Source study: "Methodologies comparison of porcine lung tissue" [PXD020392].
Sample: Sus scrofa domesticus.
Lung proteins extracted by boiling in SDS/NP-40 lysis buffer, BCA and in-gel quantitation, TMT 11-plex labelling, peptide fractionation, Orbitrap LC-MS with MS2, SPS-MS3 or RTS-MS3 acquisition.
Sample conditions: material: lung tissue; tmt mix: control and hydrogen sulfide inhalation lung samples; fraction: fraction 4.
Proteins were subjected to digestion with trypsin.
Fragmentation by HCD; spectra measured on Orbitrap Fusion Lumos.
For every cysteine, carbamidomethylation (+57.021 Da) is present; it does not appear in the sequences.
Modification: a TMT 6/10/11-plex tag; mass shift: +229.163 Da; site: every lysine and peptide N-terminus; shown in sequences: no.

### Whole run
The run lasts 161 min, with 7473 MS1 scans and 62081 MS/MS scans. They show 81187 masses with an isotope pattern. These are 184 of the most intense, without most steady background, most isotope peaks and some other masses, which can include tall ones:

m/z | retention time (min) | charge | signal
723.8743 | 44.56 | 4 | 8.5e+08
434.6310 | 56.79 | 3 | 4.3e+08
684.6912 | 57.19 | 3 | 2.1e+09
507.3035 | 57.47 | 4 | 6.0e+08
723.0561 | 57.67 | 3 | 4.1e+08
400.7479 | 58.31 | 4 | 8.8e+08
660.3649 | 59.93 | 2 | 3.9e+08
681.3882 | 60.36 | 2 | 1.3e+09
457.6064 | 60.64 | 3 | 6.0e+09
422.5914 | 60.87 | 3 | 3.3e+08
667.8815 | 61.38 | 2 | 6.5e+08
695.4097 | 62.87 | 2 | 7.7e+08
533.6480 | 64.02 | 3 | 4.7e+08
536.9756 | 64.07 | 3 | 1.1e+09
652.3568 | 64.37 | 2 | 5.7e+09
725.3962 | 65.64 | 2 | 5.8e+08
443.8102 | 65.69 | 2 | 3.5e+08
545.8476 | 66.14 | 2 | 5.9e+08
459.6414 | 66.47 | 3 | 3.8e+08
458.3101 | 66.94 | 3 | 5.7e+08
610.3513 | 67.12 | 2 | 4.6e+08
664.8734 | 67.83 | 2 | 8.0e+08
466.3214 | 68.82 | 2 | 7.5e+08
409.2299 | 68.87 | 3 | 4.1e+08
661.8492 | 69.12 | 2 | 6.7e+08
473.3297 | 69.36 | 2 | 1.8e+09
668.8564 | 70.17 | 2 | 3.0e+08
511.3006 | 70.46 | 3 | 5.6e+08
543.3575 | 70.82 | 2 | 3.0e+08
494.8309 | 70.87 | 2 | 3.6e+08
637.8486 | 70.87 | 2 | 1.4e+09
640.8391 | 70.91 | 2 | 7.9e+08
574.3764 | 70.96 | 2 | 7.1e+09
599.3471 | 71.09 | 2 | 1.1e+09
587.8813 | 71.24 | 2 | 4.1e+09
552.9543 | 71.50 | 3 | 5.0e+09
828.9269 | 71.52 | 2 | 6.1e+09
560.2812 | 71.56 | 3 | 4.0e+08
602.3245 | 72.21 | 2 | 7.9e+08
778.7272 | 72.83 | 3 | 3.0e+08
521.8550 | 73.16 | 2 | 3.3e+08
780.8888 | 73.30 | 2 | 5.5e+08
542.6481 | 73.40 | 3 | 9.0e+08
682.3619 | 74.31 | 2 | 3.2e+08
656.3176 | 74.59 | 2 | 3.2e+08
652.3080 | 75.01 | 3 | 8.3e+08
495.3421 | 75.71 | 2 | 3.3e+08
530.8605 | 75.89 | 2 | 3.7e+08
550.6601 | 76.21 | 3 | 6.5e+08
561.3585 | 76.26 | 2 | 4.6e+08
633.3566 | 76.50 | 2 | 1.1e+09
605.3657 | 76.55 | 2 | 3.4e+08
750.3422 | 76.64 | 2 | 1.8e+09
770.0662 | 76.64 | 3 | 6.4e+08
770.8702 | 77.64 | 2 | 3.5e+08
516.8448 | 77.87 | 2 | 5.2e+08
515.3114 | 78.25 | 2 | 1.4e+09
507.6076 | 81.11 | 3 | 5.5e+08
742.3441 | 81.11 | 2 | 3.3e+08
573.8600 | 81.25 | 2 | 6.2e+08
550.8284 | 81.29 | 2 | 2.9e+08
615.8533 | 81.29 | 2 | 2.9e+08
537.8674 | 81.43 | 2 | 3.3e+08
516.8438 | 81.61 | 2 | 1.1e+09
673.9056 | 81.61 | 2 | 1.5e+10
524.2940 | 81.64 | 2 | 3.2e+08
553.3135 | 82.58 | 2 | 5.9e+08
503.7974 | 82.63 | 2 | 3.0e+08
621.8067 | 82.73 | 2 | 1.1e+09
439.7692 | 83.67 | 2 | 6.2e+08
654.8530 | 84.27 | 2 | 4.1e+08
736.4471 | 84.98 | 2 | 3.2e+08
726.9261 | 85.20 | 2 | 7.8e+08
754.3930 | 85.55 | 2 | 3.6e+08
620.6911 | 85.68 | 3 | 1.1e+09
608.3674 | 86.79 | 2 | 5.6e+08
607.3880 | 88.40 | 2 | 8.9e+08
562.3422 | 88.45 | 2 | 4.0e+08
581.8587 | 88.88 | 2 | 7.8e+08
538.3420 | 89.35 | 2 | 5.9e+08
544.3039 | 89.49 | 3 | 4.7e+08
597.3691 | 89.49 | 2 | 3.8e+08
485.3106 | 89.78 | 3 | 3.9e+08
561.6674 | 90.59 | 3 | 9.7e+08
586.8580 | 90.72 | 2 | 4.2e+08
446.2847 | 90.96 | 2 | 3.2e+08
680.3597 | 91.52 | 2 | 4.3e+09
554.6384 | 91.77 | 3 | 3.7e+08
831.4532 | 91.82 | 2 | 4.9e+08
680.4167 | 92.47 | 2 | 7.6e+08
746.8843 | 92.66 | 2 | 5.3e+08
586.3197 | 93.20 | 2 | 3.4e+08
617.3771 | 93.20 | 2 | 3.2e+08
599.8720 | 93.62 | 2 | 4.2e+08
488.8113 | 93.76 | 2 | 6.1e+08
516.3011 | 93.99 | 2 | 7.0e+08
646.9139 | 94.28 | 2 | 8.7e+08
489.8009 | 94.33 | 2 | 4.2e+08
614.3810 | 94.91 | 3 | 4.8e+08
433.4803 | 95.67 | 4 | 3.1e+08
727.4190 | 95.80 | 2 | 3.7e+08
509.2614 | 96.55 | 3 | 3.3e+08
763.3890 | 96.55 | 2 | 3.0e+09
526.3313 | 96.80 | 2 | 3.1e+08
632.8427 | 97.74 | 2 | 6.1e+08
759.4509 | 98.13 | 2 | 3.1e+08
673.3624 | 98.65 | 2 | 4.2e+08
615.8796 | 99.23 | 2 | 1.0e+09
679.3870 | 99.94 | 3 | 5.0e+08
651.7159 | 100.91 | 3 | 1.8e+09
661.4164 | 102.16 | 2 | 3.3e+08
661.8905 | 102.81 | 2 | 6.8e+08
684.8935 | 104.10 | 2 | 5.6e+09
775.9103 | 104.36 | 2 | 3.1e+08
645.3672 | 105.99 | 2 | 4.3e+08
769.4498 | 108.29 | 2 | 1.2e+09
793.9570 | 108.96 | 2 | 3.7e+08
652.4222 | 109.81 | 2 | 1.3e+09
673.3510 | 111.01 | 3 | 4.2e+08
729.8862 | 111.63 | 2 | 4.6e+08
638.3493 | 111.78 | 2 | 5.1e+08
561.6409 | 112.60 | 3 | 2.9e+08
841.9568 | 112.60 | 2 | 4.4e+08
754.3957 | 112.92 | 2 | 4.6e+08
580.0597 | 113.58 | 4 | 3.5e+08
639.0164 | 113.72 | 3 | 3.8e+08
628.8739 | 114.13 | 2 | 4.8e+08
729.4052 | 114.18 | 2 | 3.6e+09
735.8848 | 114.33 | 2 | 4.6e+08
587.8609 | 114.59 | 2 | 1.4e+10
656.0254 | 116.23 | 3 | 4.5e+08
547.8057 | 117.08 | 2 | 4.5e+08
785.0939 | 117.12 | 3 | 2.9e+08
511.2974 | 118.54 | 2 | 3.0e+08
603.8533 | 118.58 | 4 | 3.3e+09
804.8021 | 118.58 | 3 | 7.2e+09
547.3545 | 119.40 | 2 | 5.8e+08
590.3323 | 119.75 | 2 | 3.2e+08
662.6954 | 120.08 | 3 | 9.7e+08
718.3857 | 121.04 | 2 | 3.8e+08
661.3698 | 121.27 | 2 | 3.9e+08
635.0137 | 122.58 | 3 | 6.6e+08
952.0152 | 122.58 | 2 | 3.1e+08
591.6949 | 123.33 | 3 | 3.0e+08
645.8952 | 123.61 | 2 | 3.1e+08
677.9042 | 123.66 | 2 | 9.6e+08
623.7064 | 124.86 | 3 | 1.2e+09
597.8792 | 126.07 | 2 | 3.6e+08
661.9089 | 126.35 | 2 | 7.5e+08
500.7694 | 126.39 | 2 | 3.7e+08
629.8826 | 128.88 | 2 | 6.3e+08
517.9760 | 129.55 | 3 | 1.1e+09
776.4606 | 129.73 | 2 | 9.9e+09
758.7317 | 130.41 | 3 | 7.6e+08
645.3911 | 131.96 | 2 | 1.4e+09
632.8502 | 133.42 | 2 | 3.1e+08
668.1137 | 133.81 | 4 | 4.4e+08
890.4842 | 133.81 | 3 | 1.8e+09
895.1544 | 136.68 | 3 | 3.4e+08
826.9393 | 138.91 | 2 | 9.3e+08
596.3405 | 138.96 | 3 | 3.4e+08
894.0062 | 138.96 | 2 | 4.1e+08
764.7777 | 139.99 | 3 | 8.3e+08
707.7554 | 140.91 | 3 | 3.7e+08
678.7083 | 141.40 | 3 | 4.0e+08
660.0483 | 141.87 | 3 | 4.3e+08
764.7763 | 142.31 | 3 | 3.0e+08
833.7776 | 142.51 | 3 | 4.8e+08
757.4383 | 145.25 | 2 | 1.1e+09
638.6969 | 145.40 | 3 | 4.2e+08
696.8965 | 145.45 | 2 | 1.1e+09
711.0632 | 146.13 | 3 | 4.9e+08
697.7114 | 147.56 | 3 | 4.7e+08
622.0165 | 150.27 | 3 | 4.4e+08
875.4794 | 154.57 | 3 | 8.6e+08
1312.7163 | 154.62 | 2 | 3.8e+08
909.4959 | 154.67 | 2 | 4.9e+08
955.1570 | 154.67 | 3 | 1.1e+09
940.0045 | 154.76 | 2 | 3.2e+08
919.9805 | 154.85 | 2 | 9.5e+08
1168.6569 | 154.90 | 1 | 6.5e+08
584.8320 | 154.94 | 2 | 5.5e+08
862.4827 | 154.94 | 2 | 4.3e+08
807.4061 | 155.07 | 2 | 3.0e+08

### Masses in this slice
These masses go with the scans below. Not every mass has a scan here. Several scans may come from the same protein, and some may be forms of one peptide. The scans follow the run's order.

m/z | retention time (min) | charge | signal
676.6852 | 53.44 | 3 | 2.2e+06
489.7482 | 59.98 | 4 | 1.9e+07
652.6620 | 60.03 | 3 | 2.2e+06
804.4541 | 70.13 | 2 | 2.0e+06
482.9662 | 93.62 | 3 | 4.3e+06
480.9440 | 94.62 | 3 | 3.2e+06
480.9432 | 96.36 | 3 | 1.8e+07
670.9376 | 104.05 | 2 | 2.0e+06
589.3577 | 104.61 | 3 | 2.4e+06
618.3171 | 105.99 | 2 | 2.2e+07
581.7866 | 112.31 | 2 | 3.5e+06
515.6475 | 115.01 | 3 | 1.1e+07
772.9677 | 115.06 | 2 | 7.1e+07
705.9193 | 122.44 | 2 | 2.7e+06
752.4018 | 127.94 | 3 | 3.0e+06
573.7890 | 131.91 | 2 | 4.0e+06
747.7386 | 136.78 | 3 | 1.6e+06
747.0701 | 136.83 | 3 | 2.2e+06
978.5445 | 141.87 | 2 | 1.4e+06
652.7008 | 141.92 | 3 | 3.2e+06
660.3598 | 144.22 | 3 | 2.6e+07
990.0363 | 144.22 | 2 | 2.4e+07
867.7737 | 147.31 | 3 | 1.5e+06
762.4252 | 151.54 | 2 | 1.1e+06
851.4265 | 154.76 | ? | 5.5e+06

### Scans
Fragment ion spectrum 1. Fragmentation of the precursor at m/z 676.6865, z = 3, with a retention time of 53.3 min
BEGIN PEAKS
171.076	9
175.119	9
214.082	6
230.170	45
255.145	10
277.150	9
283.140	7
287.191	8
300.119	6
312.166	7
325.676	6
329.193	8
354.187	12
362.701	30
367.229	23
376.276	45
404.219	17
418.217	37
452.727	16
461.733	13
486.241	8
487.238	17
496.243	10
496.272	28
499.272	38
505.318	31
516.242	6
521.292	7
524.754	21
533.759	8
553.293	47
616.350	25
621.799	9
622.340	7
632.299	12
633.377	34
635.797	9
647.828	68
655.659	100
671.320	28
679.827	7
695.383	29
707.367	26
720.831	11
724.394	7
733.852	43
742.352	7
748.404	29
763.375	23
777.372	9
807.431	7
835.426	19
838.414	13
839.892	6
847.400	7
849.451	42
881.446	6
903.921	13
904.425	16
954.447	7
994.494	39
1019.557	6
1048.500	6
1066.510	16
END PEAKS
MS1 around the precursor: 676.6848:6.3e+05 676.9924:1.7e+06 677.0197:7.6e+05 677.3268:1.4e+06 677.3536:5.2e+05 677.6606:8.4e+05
Fragment assignments: 376.276: y1, 505.318: y2, 633.377: y3, 748.404: y4, 849.451: y5, 1019.557: y7, 367.229: b1, 496.272: b2, 553.293: b3, 277.150: b3++, 325.676: b4++, 707.367: b5, 354.187: b5++, 835.426: b6, 418.217: b6++, 461.733: b7++, 1066.510: b9, 533.759: b9++, 616.350: y3-NH3, 452.727: b7-H2O++, 496.243: b8-H2O++, 1048.500: b9-H2O, 524.754: b9-H2O++, 807.431: a6, 283.140: int. PGQ, 230.170: tag ion
Peptide matches:
1. HEGPGQSSGITDQEK: 99%
Protein: CCR4-NOT transcription complex subunit 10 (CNOT10, A0A4X1UDK8)

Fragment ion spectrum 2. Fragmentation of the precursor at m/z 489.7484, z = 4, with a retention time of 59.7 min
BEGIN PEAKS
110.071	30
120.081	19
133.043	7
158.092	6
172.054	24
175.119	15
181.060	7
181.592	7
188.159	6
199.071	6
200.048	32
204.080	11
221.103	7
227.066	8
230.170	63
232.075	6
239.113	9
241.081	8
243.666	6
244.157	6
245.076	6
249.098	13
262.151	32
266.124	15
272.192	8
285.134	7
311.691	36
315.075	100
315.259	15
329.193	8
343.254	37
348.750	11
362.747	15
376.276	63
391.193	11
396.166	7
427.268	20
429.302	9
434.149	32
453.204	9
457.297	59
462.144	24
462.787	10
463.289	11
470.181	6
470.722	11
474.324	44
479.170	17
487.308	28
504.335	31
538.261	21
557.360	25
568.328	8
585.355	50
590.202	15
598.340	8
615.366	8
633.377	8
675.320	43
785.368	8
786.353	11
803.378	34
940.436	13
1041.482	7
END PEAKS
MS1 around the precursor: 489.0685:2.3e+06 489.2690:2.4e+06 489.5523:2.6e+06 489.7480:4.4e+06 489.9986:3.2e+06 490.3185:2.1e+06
Fragment assignments: 175.119: y1, 262.151: y2, 391.193: y3, 538.261: y4, 675.320: y5, 803.378: y6, 940.436: y7, 470.722: y7++, 1041.482: y8, 343.254: b1, 457.297: b2, 585.355: b3, 158.092: y1-NH3, 785.368: y6-H2O, 786.353: y6-NH3, 568.328: b3-NH3, 315.259: a1, 429.302: a2, 557.360: a3, 470.181: int. CATH, 110.071: immonium H, 120.081: immonium F, 133.043: immonium C(cam), 230.170: tag ion
Peptide matches:
1. LNQVCATHQHFESR: 99%
Protein: Unconventional myosin-Ib (MYO1B, A0A8D0SUA8)

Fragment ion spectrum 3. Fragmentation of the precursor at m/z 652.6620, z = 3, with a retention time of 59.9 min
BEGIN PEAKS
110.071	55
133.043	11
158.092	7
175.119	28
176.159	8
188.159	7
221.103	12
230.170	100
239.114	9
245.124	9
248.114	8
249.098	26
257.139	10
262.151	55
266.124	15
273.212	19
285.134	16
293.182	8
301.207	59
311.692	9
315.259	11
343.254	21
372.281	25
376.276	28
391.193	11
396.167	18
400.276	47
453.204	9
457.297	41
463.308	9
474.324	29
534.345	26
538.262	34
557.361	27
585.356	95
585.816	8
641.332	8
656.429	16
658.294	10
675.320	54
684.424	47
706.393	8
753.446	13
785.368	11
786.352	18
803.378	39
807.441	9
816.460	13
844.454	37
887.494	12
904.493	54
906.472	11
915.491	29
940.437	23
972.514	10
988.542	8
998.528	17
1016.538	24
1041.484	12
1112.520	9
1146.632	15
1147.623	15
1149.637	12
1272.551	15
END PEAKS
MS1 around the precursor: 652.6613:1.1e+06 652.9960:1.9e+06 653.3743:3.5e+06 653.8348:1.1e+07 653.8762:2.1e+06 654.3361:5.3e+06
Same neutral mass as scan 2, in a different charge state and at about the same time. The peaks in common include scan 2's y1, y2, y3, y4, y5, y6, y7 and y8.
Fragment assignments: 175.119: y1, 262.151: y2, 391.193: y3, 538.262: y4, 675.320: y5, 803.378: y6, 940.437: y7, 1041.484: y8, 1112.520: y9, 1272.551: y10, 343.254: b1, 457.297: b2, 585.356: b3, 684.424: b4, 844.454: b5, 915.491: b6, 1016.538: b7, 641.332: b9++, 158.092: y1-NH3, 245.124: y2-NH3, 658.294: y5-NH3, 785.368: y6-H2O, 786.352: y6-NH3, 998.528: b7-H2O, 315.259: a1, 557.361: a3, 656.429: a4, 816.460: a5, 887.494: a6, 988.542: a7, 221.103: int. TH-H2O, 239.114: int. TH, 257.139: int. HF-CO, 266.124: int. HQ, 285.134: int. HF, 110.071: immonium H, 133.043: immonium C(cam), 230.170: tag ion
Peptide matches:
1. LNQVCATHQHFESR: 99%
Protein: Unconventional myosin-Ib (MYO1B, A0A8D0SUA8)
Probably mixed in: AVPTGDASK (2+, m/z 652.39): 376.276: y1, 400.276: b2, 463.308: y2, 534.345: y3, 706.393: y5, 807.441: y6, 904.493: y7

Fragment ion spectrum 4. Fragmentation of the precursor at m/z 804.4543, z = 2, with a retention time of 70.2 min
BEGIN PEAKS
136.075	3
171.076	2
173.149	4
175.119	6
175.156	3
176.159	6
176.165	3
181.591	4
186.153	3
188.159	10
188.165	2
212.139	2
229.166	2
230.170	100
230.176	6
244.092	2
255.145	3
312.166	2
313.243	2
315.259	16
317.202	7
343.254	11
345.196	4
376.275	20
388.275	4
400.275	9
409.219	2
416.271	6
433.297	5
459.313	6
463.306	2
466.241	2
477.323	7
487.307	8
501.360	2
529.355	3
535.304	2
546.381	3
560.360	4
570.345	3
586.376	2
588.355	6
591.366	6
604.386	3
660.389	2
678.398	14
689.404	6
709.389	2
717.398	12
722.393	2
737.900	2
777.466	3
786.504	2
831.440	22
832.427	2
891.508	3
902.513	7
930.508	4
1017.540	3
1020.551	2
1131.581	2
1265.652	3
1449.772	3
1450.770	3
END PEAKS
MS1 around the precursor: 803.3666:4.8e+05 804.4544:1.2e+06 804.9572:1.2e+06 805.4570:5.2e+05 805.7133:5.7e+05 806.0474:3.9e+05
Fragment assignments: 376.275: y1, 477.323: y2, 591.366: y3, 678.398: y4, 777.466: y5, 891.508: y6, 1020.551: y7, 1265.652: y10, 343.254: b1, 400.275: b2, 487.307: b3, 588.355: b4, 717.398: b5, 831.440: b6, 930.508: b7, 1017.540: b8, 1131.581: b9, 660.389: y4-H2O, 570.345: b4-H2O, 315.259: a1, 459.313: a3, 560.360: a4, 689.404: a5, 902.513: a7, 244.092: int. EN, 230.170: tag ion
Peptide matches:
1. IGSTENVSNTK: 99%
Protein: E3 ubiquitin-protein ligase RBBP6 (RBBP6, A0A8D1J9A5)

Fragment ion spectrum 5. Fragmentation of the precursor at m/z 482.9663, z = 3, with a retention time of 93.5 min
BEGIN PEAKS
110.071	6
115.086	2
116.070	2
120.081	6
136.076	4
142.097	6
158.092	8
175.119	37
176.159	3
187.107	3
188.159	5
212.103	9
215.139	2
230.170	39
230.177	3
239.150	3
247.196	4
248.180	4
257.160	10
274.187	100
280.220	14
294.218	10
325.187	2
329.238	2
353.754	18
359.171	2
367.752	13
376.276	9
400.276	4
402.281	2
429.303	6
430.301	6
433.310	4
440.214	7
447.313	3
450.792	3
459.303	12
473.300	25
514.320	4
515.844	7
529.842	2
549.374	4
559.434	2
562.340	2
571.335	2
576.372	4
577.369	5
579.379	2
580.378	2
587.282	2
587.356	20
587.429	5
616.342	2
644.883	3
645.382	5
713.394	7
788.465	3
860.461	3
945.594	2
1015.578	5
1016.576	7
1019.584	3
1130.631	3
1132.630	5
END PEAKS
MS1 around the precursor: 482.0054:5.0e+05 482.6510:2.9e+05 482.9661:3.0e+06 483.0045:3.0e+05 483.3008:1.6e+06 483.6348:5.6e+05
Fragment assignments: 175.119: y1, 274.187: y2, 616.342: y5, 713.394: y6, 860.461: y7, 587.429: b1, 294.218: b1++, 367.752: b2++, 945.594: b4, 473.300: b4++, 529.842: b5++, 587.356: b6++, 158.092: y1-NH3, 257.160: y2-NH3, 559.434: a1, 212.103: int. PN, 325.187: int. PNI, 359.171: int. FPN, 440.214: int. PNID, 120.081: immonium F, 230.170: tag ion
Peptide matches:
1. KFPNIDVR: 99%
Protein: NCK associated protein 1 like (NCKAP1L, K9IWB5)

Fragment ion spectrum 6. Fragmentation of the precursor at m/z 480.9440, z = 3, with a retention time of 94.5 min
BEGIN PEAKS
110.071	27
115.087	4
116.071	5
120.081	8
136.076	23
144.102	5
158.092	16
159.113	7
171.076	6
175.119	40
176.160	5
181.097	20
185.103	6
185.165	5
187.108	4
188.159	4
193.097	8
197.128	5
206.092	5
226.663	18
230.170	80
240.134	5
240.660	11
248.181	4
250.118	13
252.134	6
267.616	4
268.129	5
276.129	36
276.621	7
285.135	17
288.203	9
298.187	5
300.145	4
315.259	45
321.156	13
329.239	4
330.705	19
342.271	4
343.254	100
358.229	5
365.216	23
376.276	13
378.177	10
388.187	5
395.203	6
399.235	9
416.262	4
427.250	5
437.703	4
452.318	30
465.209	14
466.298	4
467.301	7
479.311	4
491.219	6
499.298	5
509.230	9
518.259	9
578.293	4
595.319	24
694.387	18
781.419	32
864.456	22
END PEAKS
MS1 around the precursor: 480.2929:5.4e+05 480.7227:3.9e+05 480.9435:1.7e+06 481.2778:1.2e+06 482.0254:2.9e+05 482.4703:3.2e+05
Fragment assignments: 175.119: y1, 395.203: y3, 595.319: y5, 694.387: y6, 781.419: y7, 864.456: y8, 343.254: b1, 240.660: b2++, 330.705: b4++, 158.092: y1-NH3, 321.156: y2-NH3, 378.177: y3-NH3, 465.209: y4-NH3, 578.293: y5-NH3, 365.216: b5-H2O++, 315.259: a1, 452.318: a2, 159.113: int. SV-CO, 171.076: int. T(-h2o)S, 181.097: int. PT(-h2o), 187.108: int. SV, 250.118: int. PT(-h2o)S-H2O, 268.129: int. PT(-h2o)S, 110.071: immonium H, 136.076: immonium Y, 230.170: tag ion
Peptide matches:
1. IHPT(-h2o)SVISGYR: 90%
Protein: T-complex protein 1 subunit alpha (A0A8D1D132)

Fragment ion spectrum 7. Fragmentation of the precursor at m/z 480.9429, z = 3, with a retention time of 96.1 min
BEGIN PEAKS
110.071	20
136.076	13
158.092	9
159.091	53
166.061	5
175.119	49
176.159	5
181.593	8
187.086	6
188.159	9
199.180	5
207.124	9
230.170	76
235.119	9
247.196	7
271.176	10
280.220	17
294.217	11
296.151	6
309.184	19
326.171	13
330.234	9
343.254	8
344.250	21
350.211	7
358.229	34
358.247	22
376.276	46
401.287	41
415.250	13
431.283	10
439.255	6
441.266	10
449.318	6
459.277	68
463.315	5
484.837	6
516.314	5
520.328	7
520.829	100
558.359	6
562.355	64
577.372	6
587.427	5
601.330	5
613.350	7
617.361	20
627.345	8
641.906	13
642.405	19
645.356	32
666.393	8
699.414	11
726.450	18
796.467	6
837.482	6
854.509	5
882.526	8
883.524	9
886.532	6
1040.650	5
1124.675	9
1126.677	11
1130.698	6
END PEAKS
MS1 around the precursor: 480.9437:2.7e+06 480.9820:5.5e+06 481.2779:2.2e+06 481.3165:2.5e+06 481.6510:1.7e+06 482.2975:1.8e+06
Fragment assignments: 376.276: y1, 562.355: y2, 699.414: y3, 350.211: y3++, 796.467: y4, 358.229: b1, 459.277: b2, 645.356: b3, 441.266: b2-H2O, 627.345: b3-H2O, 330.234: a1, 431.283: a2, 617.361: a3, 110.071: immonium H, 159.091: immonium W, 230.170: tag ion
Peptide matches:
1. QTWPHWK: 99%
Protein: Unconventional myosin-Ib (MYO1B, A0A8D0SUA8)
Probably mixed in: KQPLDLIR (3+, m/z 480.98): 175.119: y1, 401.287: y3, 516.314: y4, 726.450: y6, 854.509: y7, 1040.650: b5

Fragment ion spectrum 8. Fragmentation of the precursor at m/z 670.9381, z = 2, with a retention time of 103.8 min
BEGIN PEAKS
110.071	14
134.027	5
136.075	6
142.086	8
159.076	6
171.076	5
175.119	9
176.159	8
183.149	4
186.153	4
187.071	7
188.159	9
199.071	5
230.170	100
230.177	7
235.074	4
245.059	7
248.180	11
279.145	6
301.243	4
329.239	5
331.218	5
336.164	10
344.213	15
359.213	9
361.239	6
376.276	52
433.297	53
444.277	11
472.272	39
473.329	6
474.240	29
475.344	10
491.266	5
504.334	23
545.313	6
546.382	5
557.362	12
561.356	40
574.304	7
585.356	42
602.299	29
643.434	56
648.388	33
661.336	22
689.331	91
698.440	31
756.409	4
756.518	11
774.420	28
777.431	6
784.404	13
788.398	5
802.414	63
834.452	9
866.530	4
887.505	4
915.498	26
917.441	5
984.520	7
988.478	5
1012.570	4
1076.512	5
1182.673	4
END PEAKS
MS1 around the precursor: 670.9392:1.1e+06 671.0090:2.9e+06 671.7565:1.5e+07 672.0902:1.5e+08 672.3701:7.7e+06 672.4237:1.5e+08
Fragment assignments: 376.276: y1, 475.344: y2, 546.382: y3, 643.434: y4, 756.518: y5, 344.213: b1, 472.272: b2, 585.356: b3, 698.440: b4, 866.530: b6, 444.277: a2, 557.362: a3, 230.170: tag ion
Peptide matches:
1. NQLLPAVK: 99%
Protein: CCR4-NOT transcription complex subunit 10 (CNOT10, A0A4X1UDK8)

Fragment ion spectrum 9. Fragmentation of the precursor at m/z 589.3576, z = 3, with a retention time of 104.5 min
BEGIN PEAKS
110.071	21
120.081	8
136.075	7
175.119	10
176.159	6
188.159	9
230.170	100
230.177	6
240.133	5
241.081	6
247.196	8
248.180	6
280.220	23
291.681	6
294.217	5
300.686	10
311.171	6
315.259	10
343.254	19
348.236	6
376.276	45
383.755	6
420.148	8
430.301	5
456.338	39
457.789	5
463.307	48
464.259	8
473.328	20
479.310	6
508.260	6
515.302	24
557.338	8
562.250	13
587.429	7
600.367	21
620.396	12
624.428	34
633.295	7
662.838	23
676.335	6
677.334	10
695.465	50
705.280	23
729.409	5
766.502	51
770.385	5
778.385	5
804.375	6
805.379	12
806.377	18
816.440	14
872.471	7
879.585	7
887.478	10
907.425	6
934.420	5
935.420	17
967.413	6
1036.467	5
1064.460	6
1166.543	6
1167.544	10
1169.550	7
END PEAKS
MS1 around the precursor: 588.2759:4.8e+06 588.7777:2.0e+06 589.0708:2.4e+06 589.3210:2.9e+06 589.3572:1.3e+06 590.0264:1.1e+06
Fragment assignments: 376.276: y1, 463.307: y2, 600.367: y3, 300.686: y3++, 729.409: y4, 816.440: y5, 887.478: y6, 343.254: b1, 456.338: b2, 624.428: b4, 695.465: b5, 766.502: b6, 879.585: b7, 291.681: y3-H2O++, 315.259: a1, 240.133: int. PAA, 311.171: int. PAAA, 110.071: immonium H, 230.170: tag ion
Peptide matches:
1. ILPAAALASEHSK: 99%
Protein: E3 ubiquitin-protein ligase RBBP6 (RBBP6, A0A8D1J9A5)

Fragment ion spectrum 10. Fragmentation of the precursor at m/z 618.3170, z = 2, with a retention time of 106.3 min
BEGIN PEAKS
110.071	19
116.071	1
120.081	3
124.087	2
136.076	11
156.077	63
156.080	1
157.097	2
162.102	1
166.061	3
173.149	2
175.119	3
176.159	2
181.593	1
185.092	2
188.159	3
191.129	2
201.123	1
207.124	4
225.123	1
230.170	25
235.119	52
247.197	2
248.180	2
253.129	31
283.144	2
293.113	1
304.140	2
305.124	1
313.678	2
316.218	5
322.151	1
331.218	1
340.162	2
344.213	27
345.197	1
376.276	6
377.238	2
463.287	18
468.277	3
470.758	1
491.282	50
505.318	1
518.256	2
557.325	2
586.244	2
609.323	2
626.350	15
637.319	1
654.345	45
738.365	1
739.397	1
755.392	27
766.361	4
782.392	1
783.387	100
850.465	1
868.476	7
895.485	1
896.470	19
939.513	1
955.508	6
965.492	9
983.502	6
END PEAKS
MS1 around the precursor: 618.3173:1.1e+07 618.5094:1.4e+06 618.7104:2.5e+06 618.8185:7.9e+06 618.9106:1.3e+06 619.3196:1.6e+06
Fragment assignments: 156.077: y1, 253.129: y2, 340.162: y3, 344.213: b1, 491.282: b2, 654.345: b3, 783.387: b4, 896.470: b5, 983.502: b6, 235.119: y2-H2O, 322.151: y3-H2O, 637.319: b3-NH3, 766.361: b4-NH3, 965.492: b6-H2O, 316.218: a1, 463.287: a2, 626.350: a3, 755.392: a4, 868.476: a5, 955.508: a6, 157.097: int. SP-CO, 185.092: int. SP, 201.123: int. LS, 293.113: int. YE, 110.071: immonium H, 120.081: immonium F, 136.076: immonium Y, 230.170: tag ion
Peptide matches:
1. NFYELSPH: 99%
Protein: Unconventional myosin-Ib (MYO1B, A0A8D0SUA8)

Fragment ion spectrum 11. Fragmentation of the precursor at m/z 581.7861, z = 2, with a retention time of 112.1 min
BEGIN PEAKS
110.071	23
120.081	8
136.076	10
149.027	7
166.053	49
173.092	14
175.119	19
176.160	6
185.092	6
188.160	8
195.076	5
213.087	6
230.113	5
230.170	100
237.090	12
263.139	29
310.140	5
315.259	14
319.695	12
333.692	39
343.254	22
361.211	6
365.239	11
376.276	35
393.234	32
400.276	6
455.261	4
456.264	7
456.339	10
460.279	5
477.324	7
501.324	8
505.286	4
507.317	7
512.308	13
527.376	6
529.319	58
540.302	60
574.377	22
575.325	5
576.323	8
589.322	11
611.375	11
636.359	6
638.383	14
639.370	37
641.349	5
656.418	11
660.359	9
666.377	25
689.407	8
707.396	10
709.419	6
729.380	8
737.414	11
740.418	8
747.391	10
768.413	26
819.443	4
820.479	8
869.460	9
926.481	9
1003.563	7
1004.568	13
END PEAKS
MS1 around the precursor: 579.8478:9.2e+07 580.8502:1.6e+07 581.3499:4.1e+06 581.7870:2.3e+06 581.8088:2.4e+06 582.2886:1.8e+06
Fragment assignments: 166.053: y1, 237.090: y2, 393.234: b1, 540.302: b2, 639.370: b3, 768.413: b4, 869.460: b5, 926.481: b6, 173.092: y2-CH4SO, 230.113: y3-CH4SO, 365.239: a1, 512.308: a2, 611.375: a3, 740.418: a4, 120.081: immonium F, 136.076: immonium Y, 230.170: tag ion
Peptide matches:
1. YFVETGAM(ox): 99%
Protein: T-complex protein 1 subunit alpha (A0A8D1D132)

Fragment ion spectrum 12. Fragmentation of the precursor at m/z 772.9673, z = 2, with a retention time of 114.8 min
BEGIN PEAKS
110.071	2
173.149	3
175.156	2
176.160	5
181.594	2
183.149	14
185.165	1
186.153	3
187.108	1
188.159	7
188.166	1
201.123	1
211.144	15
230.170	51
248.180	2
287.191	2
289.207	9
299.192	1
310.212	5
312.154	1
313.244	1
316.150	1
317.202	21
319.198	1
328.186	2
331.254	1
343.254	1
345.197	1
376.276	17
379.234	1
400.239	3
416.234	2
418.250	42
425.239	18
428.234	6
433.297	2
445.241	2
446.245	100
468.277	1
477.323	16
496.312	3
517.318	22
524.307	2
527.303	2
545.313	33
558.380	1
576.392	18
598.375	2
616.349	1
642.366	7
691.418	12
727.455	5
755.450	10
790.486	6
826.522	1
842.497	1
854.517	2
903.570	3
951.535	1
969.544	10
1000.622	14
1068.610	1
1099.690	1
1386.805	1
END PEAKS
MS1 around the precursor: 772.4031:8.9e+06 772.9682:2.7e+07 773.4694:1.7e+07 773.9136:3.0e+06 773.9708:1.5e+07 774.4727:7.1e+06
Fragment assignments: 376.276: y1, 477.323: y2, 576.392: y3, 691.418: y4, 790.486: y5, 903.570: y6, 1000.622: y7, 1099.690: y8, 317.202: b1, 446.245: b2, 545.313: b3, 642.366: b4, 755.450: b5, 854.517: b6, 969.544: b7, 1068.610: b8, 558.380: y3-H2O, 428.234: b2-H2O, 527.303: b3-H2O, 951.535: b7-H2O, 289.207: a1, 418.250: a2, 517.318: a3, 727.455: a5, 826.522: a6, 183.149: int. PL-CO, 201.123: int. VT, 211.144: int. PL, 310.212: int. VPL, 316.150: int. DVT, 328.186: int. LVD, 425.239: int. PLVD, 524.307: int. PLVDV, 230.170: tag ion
Peptide matches:
1. SEVPLVDVTK: 99%
Protein: Unconventional myosin-Ib (MYO1B, A0A8D0SUA8)

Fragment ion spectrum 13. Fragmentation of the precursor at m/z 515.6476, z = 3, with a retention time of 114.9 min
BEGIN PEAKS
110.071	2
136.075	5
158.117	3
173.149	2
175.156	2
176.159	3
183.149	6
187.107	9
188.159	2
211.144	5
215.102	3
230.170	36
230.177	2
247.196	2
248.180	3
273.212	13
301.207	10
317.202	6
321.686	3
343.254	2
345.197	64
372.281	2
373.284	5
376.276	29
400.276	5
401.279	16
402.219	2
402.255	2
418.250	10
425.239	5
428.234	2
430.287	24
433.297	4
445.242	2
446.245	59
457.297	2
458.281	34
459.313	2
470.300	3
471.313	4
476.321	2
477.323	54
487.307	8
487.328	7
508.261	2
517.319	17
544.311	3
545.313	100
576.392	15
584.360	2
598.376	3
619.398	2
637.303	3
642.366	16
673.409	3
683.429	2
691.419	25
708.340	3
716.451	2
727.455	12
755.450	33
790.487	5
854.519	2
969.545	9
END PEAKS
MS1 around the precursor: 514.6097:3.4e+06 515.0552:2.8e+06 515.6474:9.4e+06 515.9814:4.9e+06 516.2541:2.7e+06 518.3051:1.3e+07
The same neutral mass as scan 12, in a different charge state and at about the same time. The peaks in common include that scan's b5, b6, b7, y1, y2, y3, y4 and y5.
Fragment assignments: 376.276: y1, 477.323: y2, 576.392: y3, 691.419: y4, 790.487: y5, 317.202: b1, 446.245: b2, 545.313: b3, 642.366: b4, 755.450: b5, 854.519: b6, 969.545: b7, 459.313: y2-H2O, 673.409: y4-H2O, 428.234: b2-H2O, 418.250: a2, 517.319: a3, 727.455: a5, 183.149: int. PL-CO, 187.107: int. VD-CO, 211.144: int. PL, 215.102: int. VD, 425.239: int. PLVD, 230.170: tag ion
Peptide matches:
1. SEVPLVDVTK: 99%
Protein: Unconventional myosin-Ib (MYO1B, A0A8D0SUA8)

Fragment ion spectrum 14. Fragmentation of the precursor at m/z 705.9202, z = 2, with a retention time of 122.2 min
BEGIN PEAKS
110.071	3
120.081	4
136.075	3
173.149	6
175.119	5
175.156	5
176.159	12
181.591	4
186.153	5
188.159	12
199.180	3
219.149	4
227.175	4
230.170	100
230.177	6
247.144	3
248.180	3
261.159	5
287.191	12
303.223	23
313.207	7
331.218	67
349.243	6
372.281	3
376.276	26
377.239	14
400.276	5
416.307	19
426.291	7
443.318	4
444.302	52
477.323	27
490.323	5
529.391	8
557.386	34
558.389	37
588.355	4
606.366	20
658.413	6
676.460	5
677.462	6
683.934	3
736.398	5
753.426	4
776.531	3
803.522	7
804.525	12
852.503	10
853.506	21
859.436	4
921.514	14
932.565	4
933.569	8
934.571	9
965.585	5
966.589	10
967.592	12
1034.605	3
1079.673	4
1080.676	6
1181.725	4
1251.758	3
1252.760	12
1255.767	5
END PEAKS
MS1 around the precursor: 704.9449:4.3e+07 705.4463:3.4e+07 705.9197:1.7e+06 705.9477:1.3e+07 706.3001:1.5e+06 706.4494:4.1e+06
Fragment assignments: 175.119: y1, 753.426: y7, 921.514: y9, 1034.605: y10, 377.239: b1, 490.323: b2, 658.413: b4, 736.398: y7-NH3, 349.243: a1, 120.081: immonium F, 230.170: tag ion
Peptide matches:
1. FIPAPPSSPLR: 90%
Protein: CCR4-NOT transcription complex subunit 10 (CNOT10, A0A4X1UDK8)
Probably mixed in: TIIFVETK (2+, m/z 704.94): 376.276: y1, 444.302: b2, 477.323: y2, 557.386: b3, 606.366: y3, 803.522: b5, 852.503: y5, 932.565: b6, 965.585: y6

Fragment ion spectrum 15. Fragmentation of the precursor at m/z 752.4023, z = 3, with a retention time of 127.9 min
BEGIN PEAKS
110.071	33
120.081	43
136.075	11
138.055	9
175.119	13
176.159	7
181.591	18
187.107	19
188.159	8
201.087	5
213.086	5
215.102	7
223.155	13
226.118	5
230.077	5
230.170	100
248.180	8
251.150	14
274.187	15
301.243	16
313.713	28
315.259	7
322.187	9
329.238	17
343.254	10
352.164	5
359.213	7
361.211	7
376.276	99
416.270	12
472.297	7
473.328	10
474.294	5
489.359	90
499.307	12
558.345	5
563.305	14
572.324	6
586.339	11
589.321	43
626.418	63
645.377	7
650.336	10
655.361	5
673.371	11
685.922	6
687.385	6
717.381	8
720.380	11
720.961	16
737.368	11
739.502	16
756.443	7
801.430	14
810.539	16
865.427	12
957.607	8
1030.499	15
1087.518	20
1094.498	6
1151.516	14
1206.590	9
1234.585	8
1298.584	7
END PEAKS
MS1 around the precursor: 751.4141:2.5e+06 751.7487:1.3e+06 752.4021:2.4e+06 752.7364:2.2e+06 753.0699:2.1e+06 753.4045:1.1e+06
Fragment assignments: 376.276: y1, 489.359: y2, 626.418: y3, 313.713: y3++, 739.502: y4, 810.539: y5, 957.607: y6, 329.238: b1, 416.270: b2, 563.305: b3, 650.336: b4, 737.368: b5, 865.427: b6, 1094.498: b8, 1151.516: b9, 1298.584: b10, 499.307: b3-CH4SO, 586.339: b4-CH4SO, 673.371: b5-CH4SO, 801.430: b6-CH4SO, 1030.499: b8-CH4SO, 1087.518: b9-CH4SO, 1234.585: b10-CH4SO, 301.243: a1, 223.155: int. IH-CO, 230.077: int. ND, 251.150: int. IH, 322.187: int. AIH, 352.164: int. GFF, 110.071: immonium H, 120.081: immonium F, 230.170: tag ion
Peptide matches:
1. VSM(ox)SSQNDGFFAIHLK: 99%
Protein: Unconventional myosin-Ib (MYO1B, A0A8D0SUA8)

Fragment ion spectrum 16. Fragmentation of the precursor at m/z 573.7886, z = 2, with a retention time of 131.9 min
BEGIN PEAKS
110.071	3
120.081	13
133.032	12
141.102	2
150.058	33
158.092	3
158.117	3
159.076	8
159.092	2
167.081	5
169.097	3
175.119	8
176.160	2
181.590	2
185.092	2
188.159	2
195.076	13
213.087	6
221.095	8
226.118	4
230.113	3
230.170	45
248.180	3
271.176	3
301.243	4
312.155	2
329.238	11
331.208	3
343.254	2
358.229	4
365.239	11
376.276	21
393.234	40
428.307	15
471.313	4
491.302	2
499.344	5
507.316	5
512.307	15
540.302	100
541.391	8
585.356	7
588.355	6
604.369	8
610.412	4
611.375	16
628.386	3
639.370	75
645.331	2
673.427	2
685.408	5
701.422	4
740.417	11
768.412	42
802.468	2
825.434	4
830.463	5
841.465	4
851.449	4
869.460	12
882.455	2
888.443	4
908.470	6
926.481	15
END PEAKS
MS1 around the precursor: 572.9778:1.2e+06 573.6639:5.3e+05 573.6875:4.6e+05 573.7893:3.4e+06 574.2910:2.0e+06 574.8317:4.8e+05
Against scan 11, the neutral mass is about 16.00 Da lighter. Shared peaks include scan 11's b1, b2, b3, b4, b5 and b6. Moved by the same mass: scan 11's y1 to 150.058, y2 to 221.095.
Fragment assignments: 150.058: y1, 221.095: y2, 393.234: b1, 540.302: b2, 639.370: b3, 768.412: b4, 869.460: b5, 926.481: b6, 851.449: b5-H2O, 908.470: b6-H2O, 365.239: a1, 512.307: a2, 611.375: a3, 740.417: a4, 841.465: a5, 159.076: int. TG, 230.113: int. TGA, 120.081: immonium F, 230.170: tag ion
Peptide matches:
1. YFVETGAM: 99%
Protein: T-complex protein 1 subunit alpha (A0A8D1D132)

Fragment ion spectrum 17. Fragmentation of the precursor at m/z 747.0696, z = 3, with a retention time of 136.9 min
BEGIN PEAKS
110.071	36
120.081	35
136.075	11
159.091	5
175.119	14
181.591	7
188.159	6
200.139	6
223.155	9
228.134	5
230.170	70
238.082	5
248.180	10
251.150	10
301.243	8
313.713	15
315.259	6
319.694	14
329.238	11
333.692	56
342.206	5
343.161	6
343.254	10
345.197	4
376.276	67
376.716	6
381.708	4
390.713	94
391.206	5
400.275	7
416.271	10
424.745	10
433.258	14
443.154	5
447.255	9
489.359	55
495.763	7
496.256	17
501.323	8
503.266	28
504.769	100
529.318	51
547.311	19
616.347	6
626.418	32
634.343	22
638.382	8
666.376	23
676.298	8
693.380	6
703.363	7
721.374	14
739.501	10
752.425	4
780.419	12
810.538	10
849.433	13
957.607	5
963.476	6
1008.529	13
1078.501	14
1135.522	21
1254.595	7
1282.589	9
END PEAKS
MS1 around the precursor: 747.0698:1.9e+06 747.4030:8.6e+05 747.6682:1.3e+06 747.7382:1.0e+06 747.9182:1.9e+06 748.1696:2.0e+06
Relative to scan 15, the neutral mass is about 16.00 Da lighter. Shared peaks include that scan's b2, y1, y2, y3, y3++, y4, y5 and y6. Moved by the same mass: that scan's b3 to 547.311, b4 to 634.343, b5 to 721.374, b6 to 849.433, b8 to 1078.501.
Fragment assignments: 376.276: y1, 489.359: y2, 626.418: y3, 313.713: y3++, 739.501: y4, 810.538: y5, 957.607: y6, 329.238: b1, 416.271: b2, 547.311: b3, 634.343: b4, 721.374: b5, 849.433: b6, 963.476: b7, 1078.501: b8, 1135.522: b9, 1282.589: b10, 703.363: b5-H2O, 301.243: a1, 693.380: a5, 1254.595: a10, 110.071: immonium H, 120.081: immonium F, 230.170: tag ion
Peptide matches:
1. VSMSSQNDGFFAIHLK: 99%
Protein: Unconventional myosin-Ib (MYO1B, A0A8D0SUA8)

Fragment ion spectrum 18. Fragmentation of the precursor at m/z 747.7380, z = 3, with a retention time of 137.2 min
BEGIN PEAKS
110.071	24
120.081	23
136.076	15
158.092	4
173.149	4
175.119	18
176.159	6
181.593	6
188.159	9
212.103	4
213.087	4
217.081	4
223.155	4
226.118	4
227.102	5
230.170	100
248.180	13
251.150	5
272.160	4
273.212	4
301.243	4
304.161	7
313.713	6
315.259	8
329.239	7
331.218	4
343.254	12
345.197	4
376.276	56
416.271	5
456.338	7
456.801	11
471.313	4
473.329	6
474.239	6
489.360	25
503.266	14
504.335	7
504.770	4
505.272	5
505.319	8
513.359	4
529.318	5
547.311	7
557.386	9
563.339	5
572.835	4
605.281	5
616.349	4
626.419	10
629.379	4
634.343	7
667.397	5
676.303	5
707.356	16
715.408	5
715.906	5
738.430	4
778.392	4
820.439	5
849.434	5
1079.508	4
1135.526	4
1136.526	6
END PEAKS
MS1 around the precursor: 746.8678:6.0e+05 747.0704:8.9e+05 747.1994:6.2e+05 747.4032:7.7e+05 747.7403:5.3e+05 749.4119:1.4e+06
Fragment assignments: 376.276: y1, 489.360: y2, 626.419: y3, 313.713: y3++, 329.239: b1, 416.271: b2, 547.311: b3, 634.343: b4, 849.434: b6, 1135.526: b9, 572.835: y8-NH3++, 301.243: a1, 110.071: immonium H, 120.081: immonium F, 230.170: tag ion, 1136.526: b9 isotope
Peptide matches:
1. VSMSSQNDGFFAIHLK as its M+2 isotope: 99%
Protein: Unconventional myosin-Ib (MYO1B, A0A8D0SUA8)

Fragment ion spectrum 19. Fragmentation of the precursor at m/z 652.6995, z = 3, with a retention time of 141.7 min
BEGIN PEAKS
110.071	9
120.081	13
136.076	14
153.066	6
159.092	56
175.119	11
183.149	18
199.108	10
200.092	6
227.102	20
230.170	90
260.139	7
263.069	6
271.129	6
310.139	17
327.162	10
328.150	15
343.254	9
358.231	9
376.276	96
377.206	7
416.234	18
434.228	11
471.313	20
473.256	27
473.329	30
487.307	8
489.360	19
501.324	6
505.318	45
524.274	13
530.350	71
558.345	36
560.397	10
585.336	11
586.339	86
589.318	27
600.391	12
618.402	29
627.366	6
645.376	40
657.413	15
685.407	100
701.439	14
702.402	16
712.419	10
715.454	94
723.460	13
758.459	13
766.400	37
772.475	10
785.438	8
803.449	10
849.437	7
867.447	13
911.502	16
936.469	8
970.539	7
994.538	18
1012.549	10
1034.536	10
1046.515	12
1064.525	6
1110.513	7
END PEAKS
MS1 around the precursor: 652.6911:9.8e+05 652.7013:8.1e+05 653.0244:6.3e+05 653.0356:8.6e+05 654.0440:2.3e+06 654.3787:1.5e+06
Fragment assignments: 376.276: y1, 473.329: y2, 530.350: y3, 645.376: y4, 758.459: y5, 416.234: b2, 473.256: b3, 586.339: b4, 685.407: b5, 911.502: b7, 1012.549: b8, 627.366: y4-H2O, 994.538: b8-H2O, 558.345: a4, 657.413: a5, 199.108: int. PE-CO, 227.102: int. PE, 310.139: int. PET-H2O, 328.150: int. PET, 159.092: immonium W, 230.170: tag ion
Peptide matches:
1. ADGIVPETWIDGPK: 99%
Protein: Large ribosomal subunit protein uL24m (MRPL24, F1RHJ1)

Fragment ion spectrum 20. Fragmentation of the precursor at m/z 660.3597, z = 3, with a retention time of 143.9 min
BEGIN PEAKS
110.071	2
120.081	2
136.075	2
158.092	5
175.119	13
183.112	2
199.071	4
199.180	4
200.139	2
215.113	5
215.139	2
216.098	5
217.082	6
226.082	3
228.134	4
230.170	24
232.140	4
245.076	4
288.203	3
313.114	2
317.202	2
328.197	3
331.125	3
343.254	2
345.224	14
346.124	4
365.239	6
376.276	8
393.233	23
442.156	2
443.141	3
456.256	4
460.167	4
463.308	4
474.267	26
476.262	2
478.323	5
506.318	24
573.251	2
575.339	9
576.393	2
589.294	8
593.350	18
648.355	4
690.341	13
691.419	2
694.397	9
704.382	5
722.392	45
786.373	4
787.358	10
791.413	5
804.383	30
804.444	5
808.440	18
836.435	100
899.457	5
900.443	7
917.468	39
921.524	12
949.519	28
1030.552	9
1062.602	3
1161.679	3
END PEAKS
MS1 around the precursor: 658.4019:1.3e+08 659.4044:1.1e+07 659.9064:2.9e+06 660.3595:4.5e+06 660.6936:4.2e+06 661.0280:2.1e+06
Fragment assignments: 175.119: y1, 232.140: y2, 345.224: y3, 474.267: y4, 589.294: y5, 690.341: y6, 804.383: y7, 917.468: y8, 1030.552: y9, 393.233: b1, 506.318: b2, 593.350: b3, 722.392: b4, 836.435: b5, 949.519: b6, 1062.602: b7, 158.092: y1-NH3, 215.113: y2-NH3, 328.197: y3-NH3, 456.256: y4-H2O, 786.373: y7-H2O, 787.358: y7-NH3, 899.457: y8-H2O, 900.443: y8-NH3, 575.339: b3-H2O, 704.382: b4-H2O, 365.239: a1, 478.323: a2, 694.397: a4, 808.440: a5, 921.524: a6, 199.071: int. SE-H2O, 200.139: int. NL-CO, 216.098: int. NT, 217.082: int. SE, 228.134: int. NL, 245.076: int. DE, 313.114: int. SEN-H2O, 331.125: int. SEN, 346.124: int. TDE, 460.167: int. NTDE, 136.075: immonium Y, 230.170: tag ion
Peptide matches:
1. YISENLIINTDELGR: 99%
Protein: T-complex protein 1 subunit alpha (A0A8D1D132)
Probably mixed in: SPFSVGVSPSLDLSK (3+, m/z 660.05): 376.276: y1, 463.308: y2, 576.393: y3, 648.355: b4, 691.419: y4, 804.444: b6

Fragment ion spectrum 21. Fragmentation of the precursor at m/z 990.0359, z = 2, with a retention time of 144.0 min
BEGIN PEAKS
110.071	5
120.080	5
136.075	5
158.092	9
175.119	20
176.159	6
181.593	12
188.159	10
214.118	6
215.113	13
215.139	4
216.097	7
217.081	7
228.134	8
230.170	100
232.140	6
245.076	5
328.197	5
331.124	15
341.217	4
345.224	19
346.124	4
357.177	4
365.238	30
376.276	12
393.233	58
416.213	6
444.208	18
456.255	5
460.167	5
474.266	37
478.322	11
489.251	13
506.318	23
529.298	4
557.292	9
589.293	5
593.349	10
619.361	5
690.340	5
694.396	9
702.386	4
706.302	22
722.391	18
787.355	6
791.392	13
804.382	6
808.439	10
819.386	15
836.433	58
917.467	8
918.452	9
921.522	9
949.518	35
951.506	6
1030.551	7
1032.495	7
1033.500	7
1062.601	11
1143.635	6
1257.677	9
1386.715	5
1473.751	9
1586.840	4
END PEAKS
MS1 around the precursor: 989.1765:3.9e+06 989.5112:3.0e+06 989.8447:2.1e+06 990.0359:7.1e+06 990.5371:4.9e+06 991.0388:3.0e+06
Same neutral mass as scan 20, at another charge and at about the same time. Shared peaks include scan 20's y2, y3, y4, y5, y6, y7, y8 and y9.
Fragment assignments: 175.119: y1, 232.140: y2, 345.224: y3, 474.266: y4, 589.293: y5, 690.340: y6, 804.382: y7, 917.467: y8, 1030.551: y9, 1143.635: y10, 1257.677: y11, 1386.715: y12, 1473.751: y13, 1586.840: y14, 393.233: b1, 506.318: b2, 593.349: b3, 722.391: b4, 836.433: b5, 949.518: b6, 1062.601: b7, 158.092: y1-NH3, 215.113: y2-NH3, 328.197: y3-NH3, 456.255: y4-H2O, 787.355: y7-NH3, 365.238: a1, 478.322: a2, 694.396: a4, 808.439: a5, 921.522: a6, 216.097: int. NT, 217.081: int. SE, 228.134: int. NL, 245.076: int. DE, 331.124: int. SEN, 341.217: int. NLI, 346.124: int. TDE, 357.177: int. ENL, 444.208: int. ISEN, 460.167: int. NTDE, 136.075: immonium Y, 230.170: tag ion
Peptide matches:
1. YISENLIINTDELGR: 99%
Protein: T-complex protein 1 subunit alpha (A0A8D1D132)
Probably mixed in: GSDCGIVNVNIPTSGAEIGGAFGGEK (3+, m/z 988.84): 376.276: y1, 489.251: b3, 619.361: y4, 706.302: b5, 819.386: b6, 918.452: b7, 951.506: y8, 1032.495: b8

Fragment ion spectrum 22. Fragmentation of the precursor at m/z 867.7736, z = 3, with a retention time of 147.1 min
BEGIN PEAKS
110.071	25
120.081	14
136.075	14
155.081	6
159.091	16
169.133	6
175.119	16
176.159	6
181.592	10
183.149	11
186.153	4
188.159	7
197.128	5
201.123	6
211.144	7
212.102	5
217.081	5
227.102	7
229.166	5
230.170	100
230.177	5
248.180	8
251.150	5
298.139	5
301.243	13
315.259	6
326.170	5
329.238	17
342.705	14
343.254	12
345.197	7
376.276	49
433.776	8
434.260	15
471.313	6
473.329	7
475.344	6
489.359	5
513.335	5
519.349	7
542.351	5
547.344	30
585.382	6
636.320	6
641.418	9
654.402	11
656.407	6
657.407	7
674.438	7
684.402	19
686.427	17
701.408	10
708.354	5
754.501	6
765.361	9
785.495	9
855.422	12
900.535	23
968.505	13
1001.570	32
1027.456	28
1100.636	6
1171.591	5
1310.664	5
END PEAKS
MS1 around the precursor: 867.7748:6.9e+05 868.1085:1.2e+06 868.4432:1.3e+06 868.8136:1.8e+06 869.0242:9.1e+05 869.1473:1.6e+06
Fragment assignments: 376.276: y1, 708.354: y4, 855.422: y5, 968.505: y6, 329.238: b1, 654.402: b4, 1310.664: b10, 301.243: a1, 326.170: int. PVE, 110.071: immonium H, 120.081: immonium F, 159.091: immonium W, 230.170: tag ion
Peptide matches:
1. VPVEPISDEDWHLFCGDK: 90%
Protein: Large ribosomal subunit protein uL24m (MRPL24, F1RHJ1)
Probably mixed in: LLETVTDVSTADGAVPEAQVK (3+, m/z 867.82): 475.344: y2, 585.382: b3, 674.438: y4, 686.427: b4, 785.495: b5, 900.535: y6, 1001.570: b7, 1100.636: b8

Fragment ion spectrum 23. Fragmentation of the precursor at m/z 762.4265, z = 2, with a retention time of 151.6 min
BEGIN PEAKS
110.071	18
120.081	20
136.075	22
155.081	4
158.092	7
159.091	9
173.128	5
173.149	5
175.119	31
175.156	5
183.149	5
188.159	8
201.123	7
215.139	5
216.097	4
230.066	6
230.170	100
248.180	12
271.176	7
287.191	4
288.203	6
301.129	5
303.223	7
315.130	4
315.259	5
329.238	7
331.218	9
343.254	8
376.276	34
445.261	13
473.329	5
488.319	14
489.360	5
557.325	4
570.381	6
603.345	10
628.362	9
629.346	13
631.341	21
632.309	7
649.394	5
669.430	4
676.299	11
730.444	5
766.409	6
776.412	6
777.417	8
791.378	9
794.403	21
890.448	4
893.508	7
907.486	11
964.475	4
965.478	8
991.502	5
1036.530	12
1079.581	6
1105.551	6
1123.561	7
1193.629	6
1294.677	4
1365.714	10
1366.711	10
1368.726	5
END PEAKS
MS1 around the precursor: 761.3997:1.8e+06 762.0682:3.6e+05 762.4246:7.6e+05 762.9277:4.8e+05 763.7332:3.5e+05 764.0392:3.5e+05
Fragment assignments: 175.119: y1, 288.203: y2, 488.319: y4, 730.444: y6, 893.508: y7, 1079.581: y8, 1193.629: y9, 331.218: b1, 445.261: b2, 631.341: b3, 794.403: b4, 907.486: b5, 1036.530: b6, 1123.561: b7, 158.092: y1-NH3, 271.176: y2-NH3, 1105.551: b7-H2O, 303.223: a1, 603.345: a3, 766.409: a4, 136.075: immonium Y, 159.091: immonium W, 230.170: tag ion
Peptide matches:
1. TNWYLESLLR: 99%
Protein: NCK associated protein 1 like (NCKAP1L, K9IWB5)

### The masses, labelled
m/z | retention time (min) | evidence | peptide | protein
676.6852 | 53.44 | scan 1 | HEGPGQSSGITDQEK | CNOT10
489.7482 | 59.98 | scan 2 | LNQVCATHQHFESR | MYO1B
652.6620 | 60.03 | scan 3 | LNQVCATHQHFESR | MYO1B
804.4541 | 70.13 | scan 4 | IGSTENVSNTK | RBBP6
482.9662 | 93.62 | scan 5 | KFPNIDVR | NCKAP1L
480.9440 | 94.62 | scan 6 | IHPT(-h2o)SVISGYR | T-complex protein 1 subunit alpha (A0A8D1D132)
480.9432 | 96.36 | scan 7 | QTWPHWK | MYO1B
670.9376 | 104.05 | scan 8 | NQLLPAVK | CNOT10
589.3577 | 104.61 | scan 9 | ILPAAALASEHSK | RBBP6
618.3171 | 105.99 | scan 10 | NFYELSPH | MYO1B
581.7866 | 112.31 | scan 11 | YFVETGAM(ox) | T-complex protein 1 subunit alpha (A0A8D1D132)
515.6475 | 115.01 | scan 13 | SEVPLVDVTK | MYO1B
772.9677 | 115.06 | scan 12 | SEVPLVDVTK | MYO1B
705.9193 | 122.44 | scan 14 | FIPAPPSSPLR | CNOT10
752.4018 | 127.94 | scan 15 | VSM(ox)SSQNDGFFAIHLK | MYO1B
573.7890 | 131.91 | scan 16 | YFVETGAM | T-complex protein 1 subunit alpha (A0A8D1D132)
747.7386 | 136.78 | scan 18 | VSMSSQNDGFFAIHLK as its M+2 isotope | MYO1B
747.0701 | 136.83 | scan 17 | VSMSSQNDGFFAIHLK | MYO1B
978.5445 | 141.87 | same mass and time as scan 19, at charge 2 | ADGIVPETWIDGPK | MRPL24
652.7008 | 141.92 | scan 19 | ADGIVPETWIDGPK | MRPL24
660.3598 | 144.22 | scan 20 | YISENLIINTDELGR | T-complex protein 1 subunit alpha (A0A8D1D132)
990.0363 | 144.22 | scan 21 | YISENLIINTDELGR | T-complex protein 1 subunit alpha (A0A8D1D132)
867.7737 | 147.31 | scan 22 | VPVEPISDEDWHLFCGDK | MRPL24
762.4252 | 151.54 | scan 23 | TNWYLESLLR | NCKAP1L
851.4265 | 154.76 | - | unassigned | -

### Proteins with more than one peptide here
- Scans 1, 8 and 14: 3 peptides of CCR4-NOT transcription complex subunit 10 (CNOT10, A0A4X1UDK8). These scans cover residues 74-88, 574-584 and 766-773 of its 803 residues.
- Scans 2, 3, 7, 10, 12, 13, 15, 17 and 18: 5 peptides of Unconventional myosin-Ib (MYO1B, A0A8D0SUA8). These scans cover residues 76-83, 479-492, 651-657 and 1027-1052 of its 1136 residues.
- Scans 4 and 9: 2 peptides of E3 ubiquitin-protein ligase RBBP6 (RBBP6, A0A8D1J9A5). These scans cover residues 436-448 and 1219-1229 of its 1794 residues.
- Scans 5 and 23: 2 peptides of NCK associated protein 1 like (NCKAP1L, K9IWB5). These scans cover residues 61-68 and 790-799 of its 1134 residues.
- Scans 6, 11, 16, 20 and 21: 3 peptides of T-complex protein 1 subunit alpha (A0A8D1D132). These scans cover residues 115-125, 134-148 and 302-309 of its 559 residues.
- Scans 19 and 22: 2 peptides of Large ribosomal subunit protein uL24m (MRPL24, F1RHJ1). These scans cover residues 44-61 and 162-175 of its 216 residues.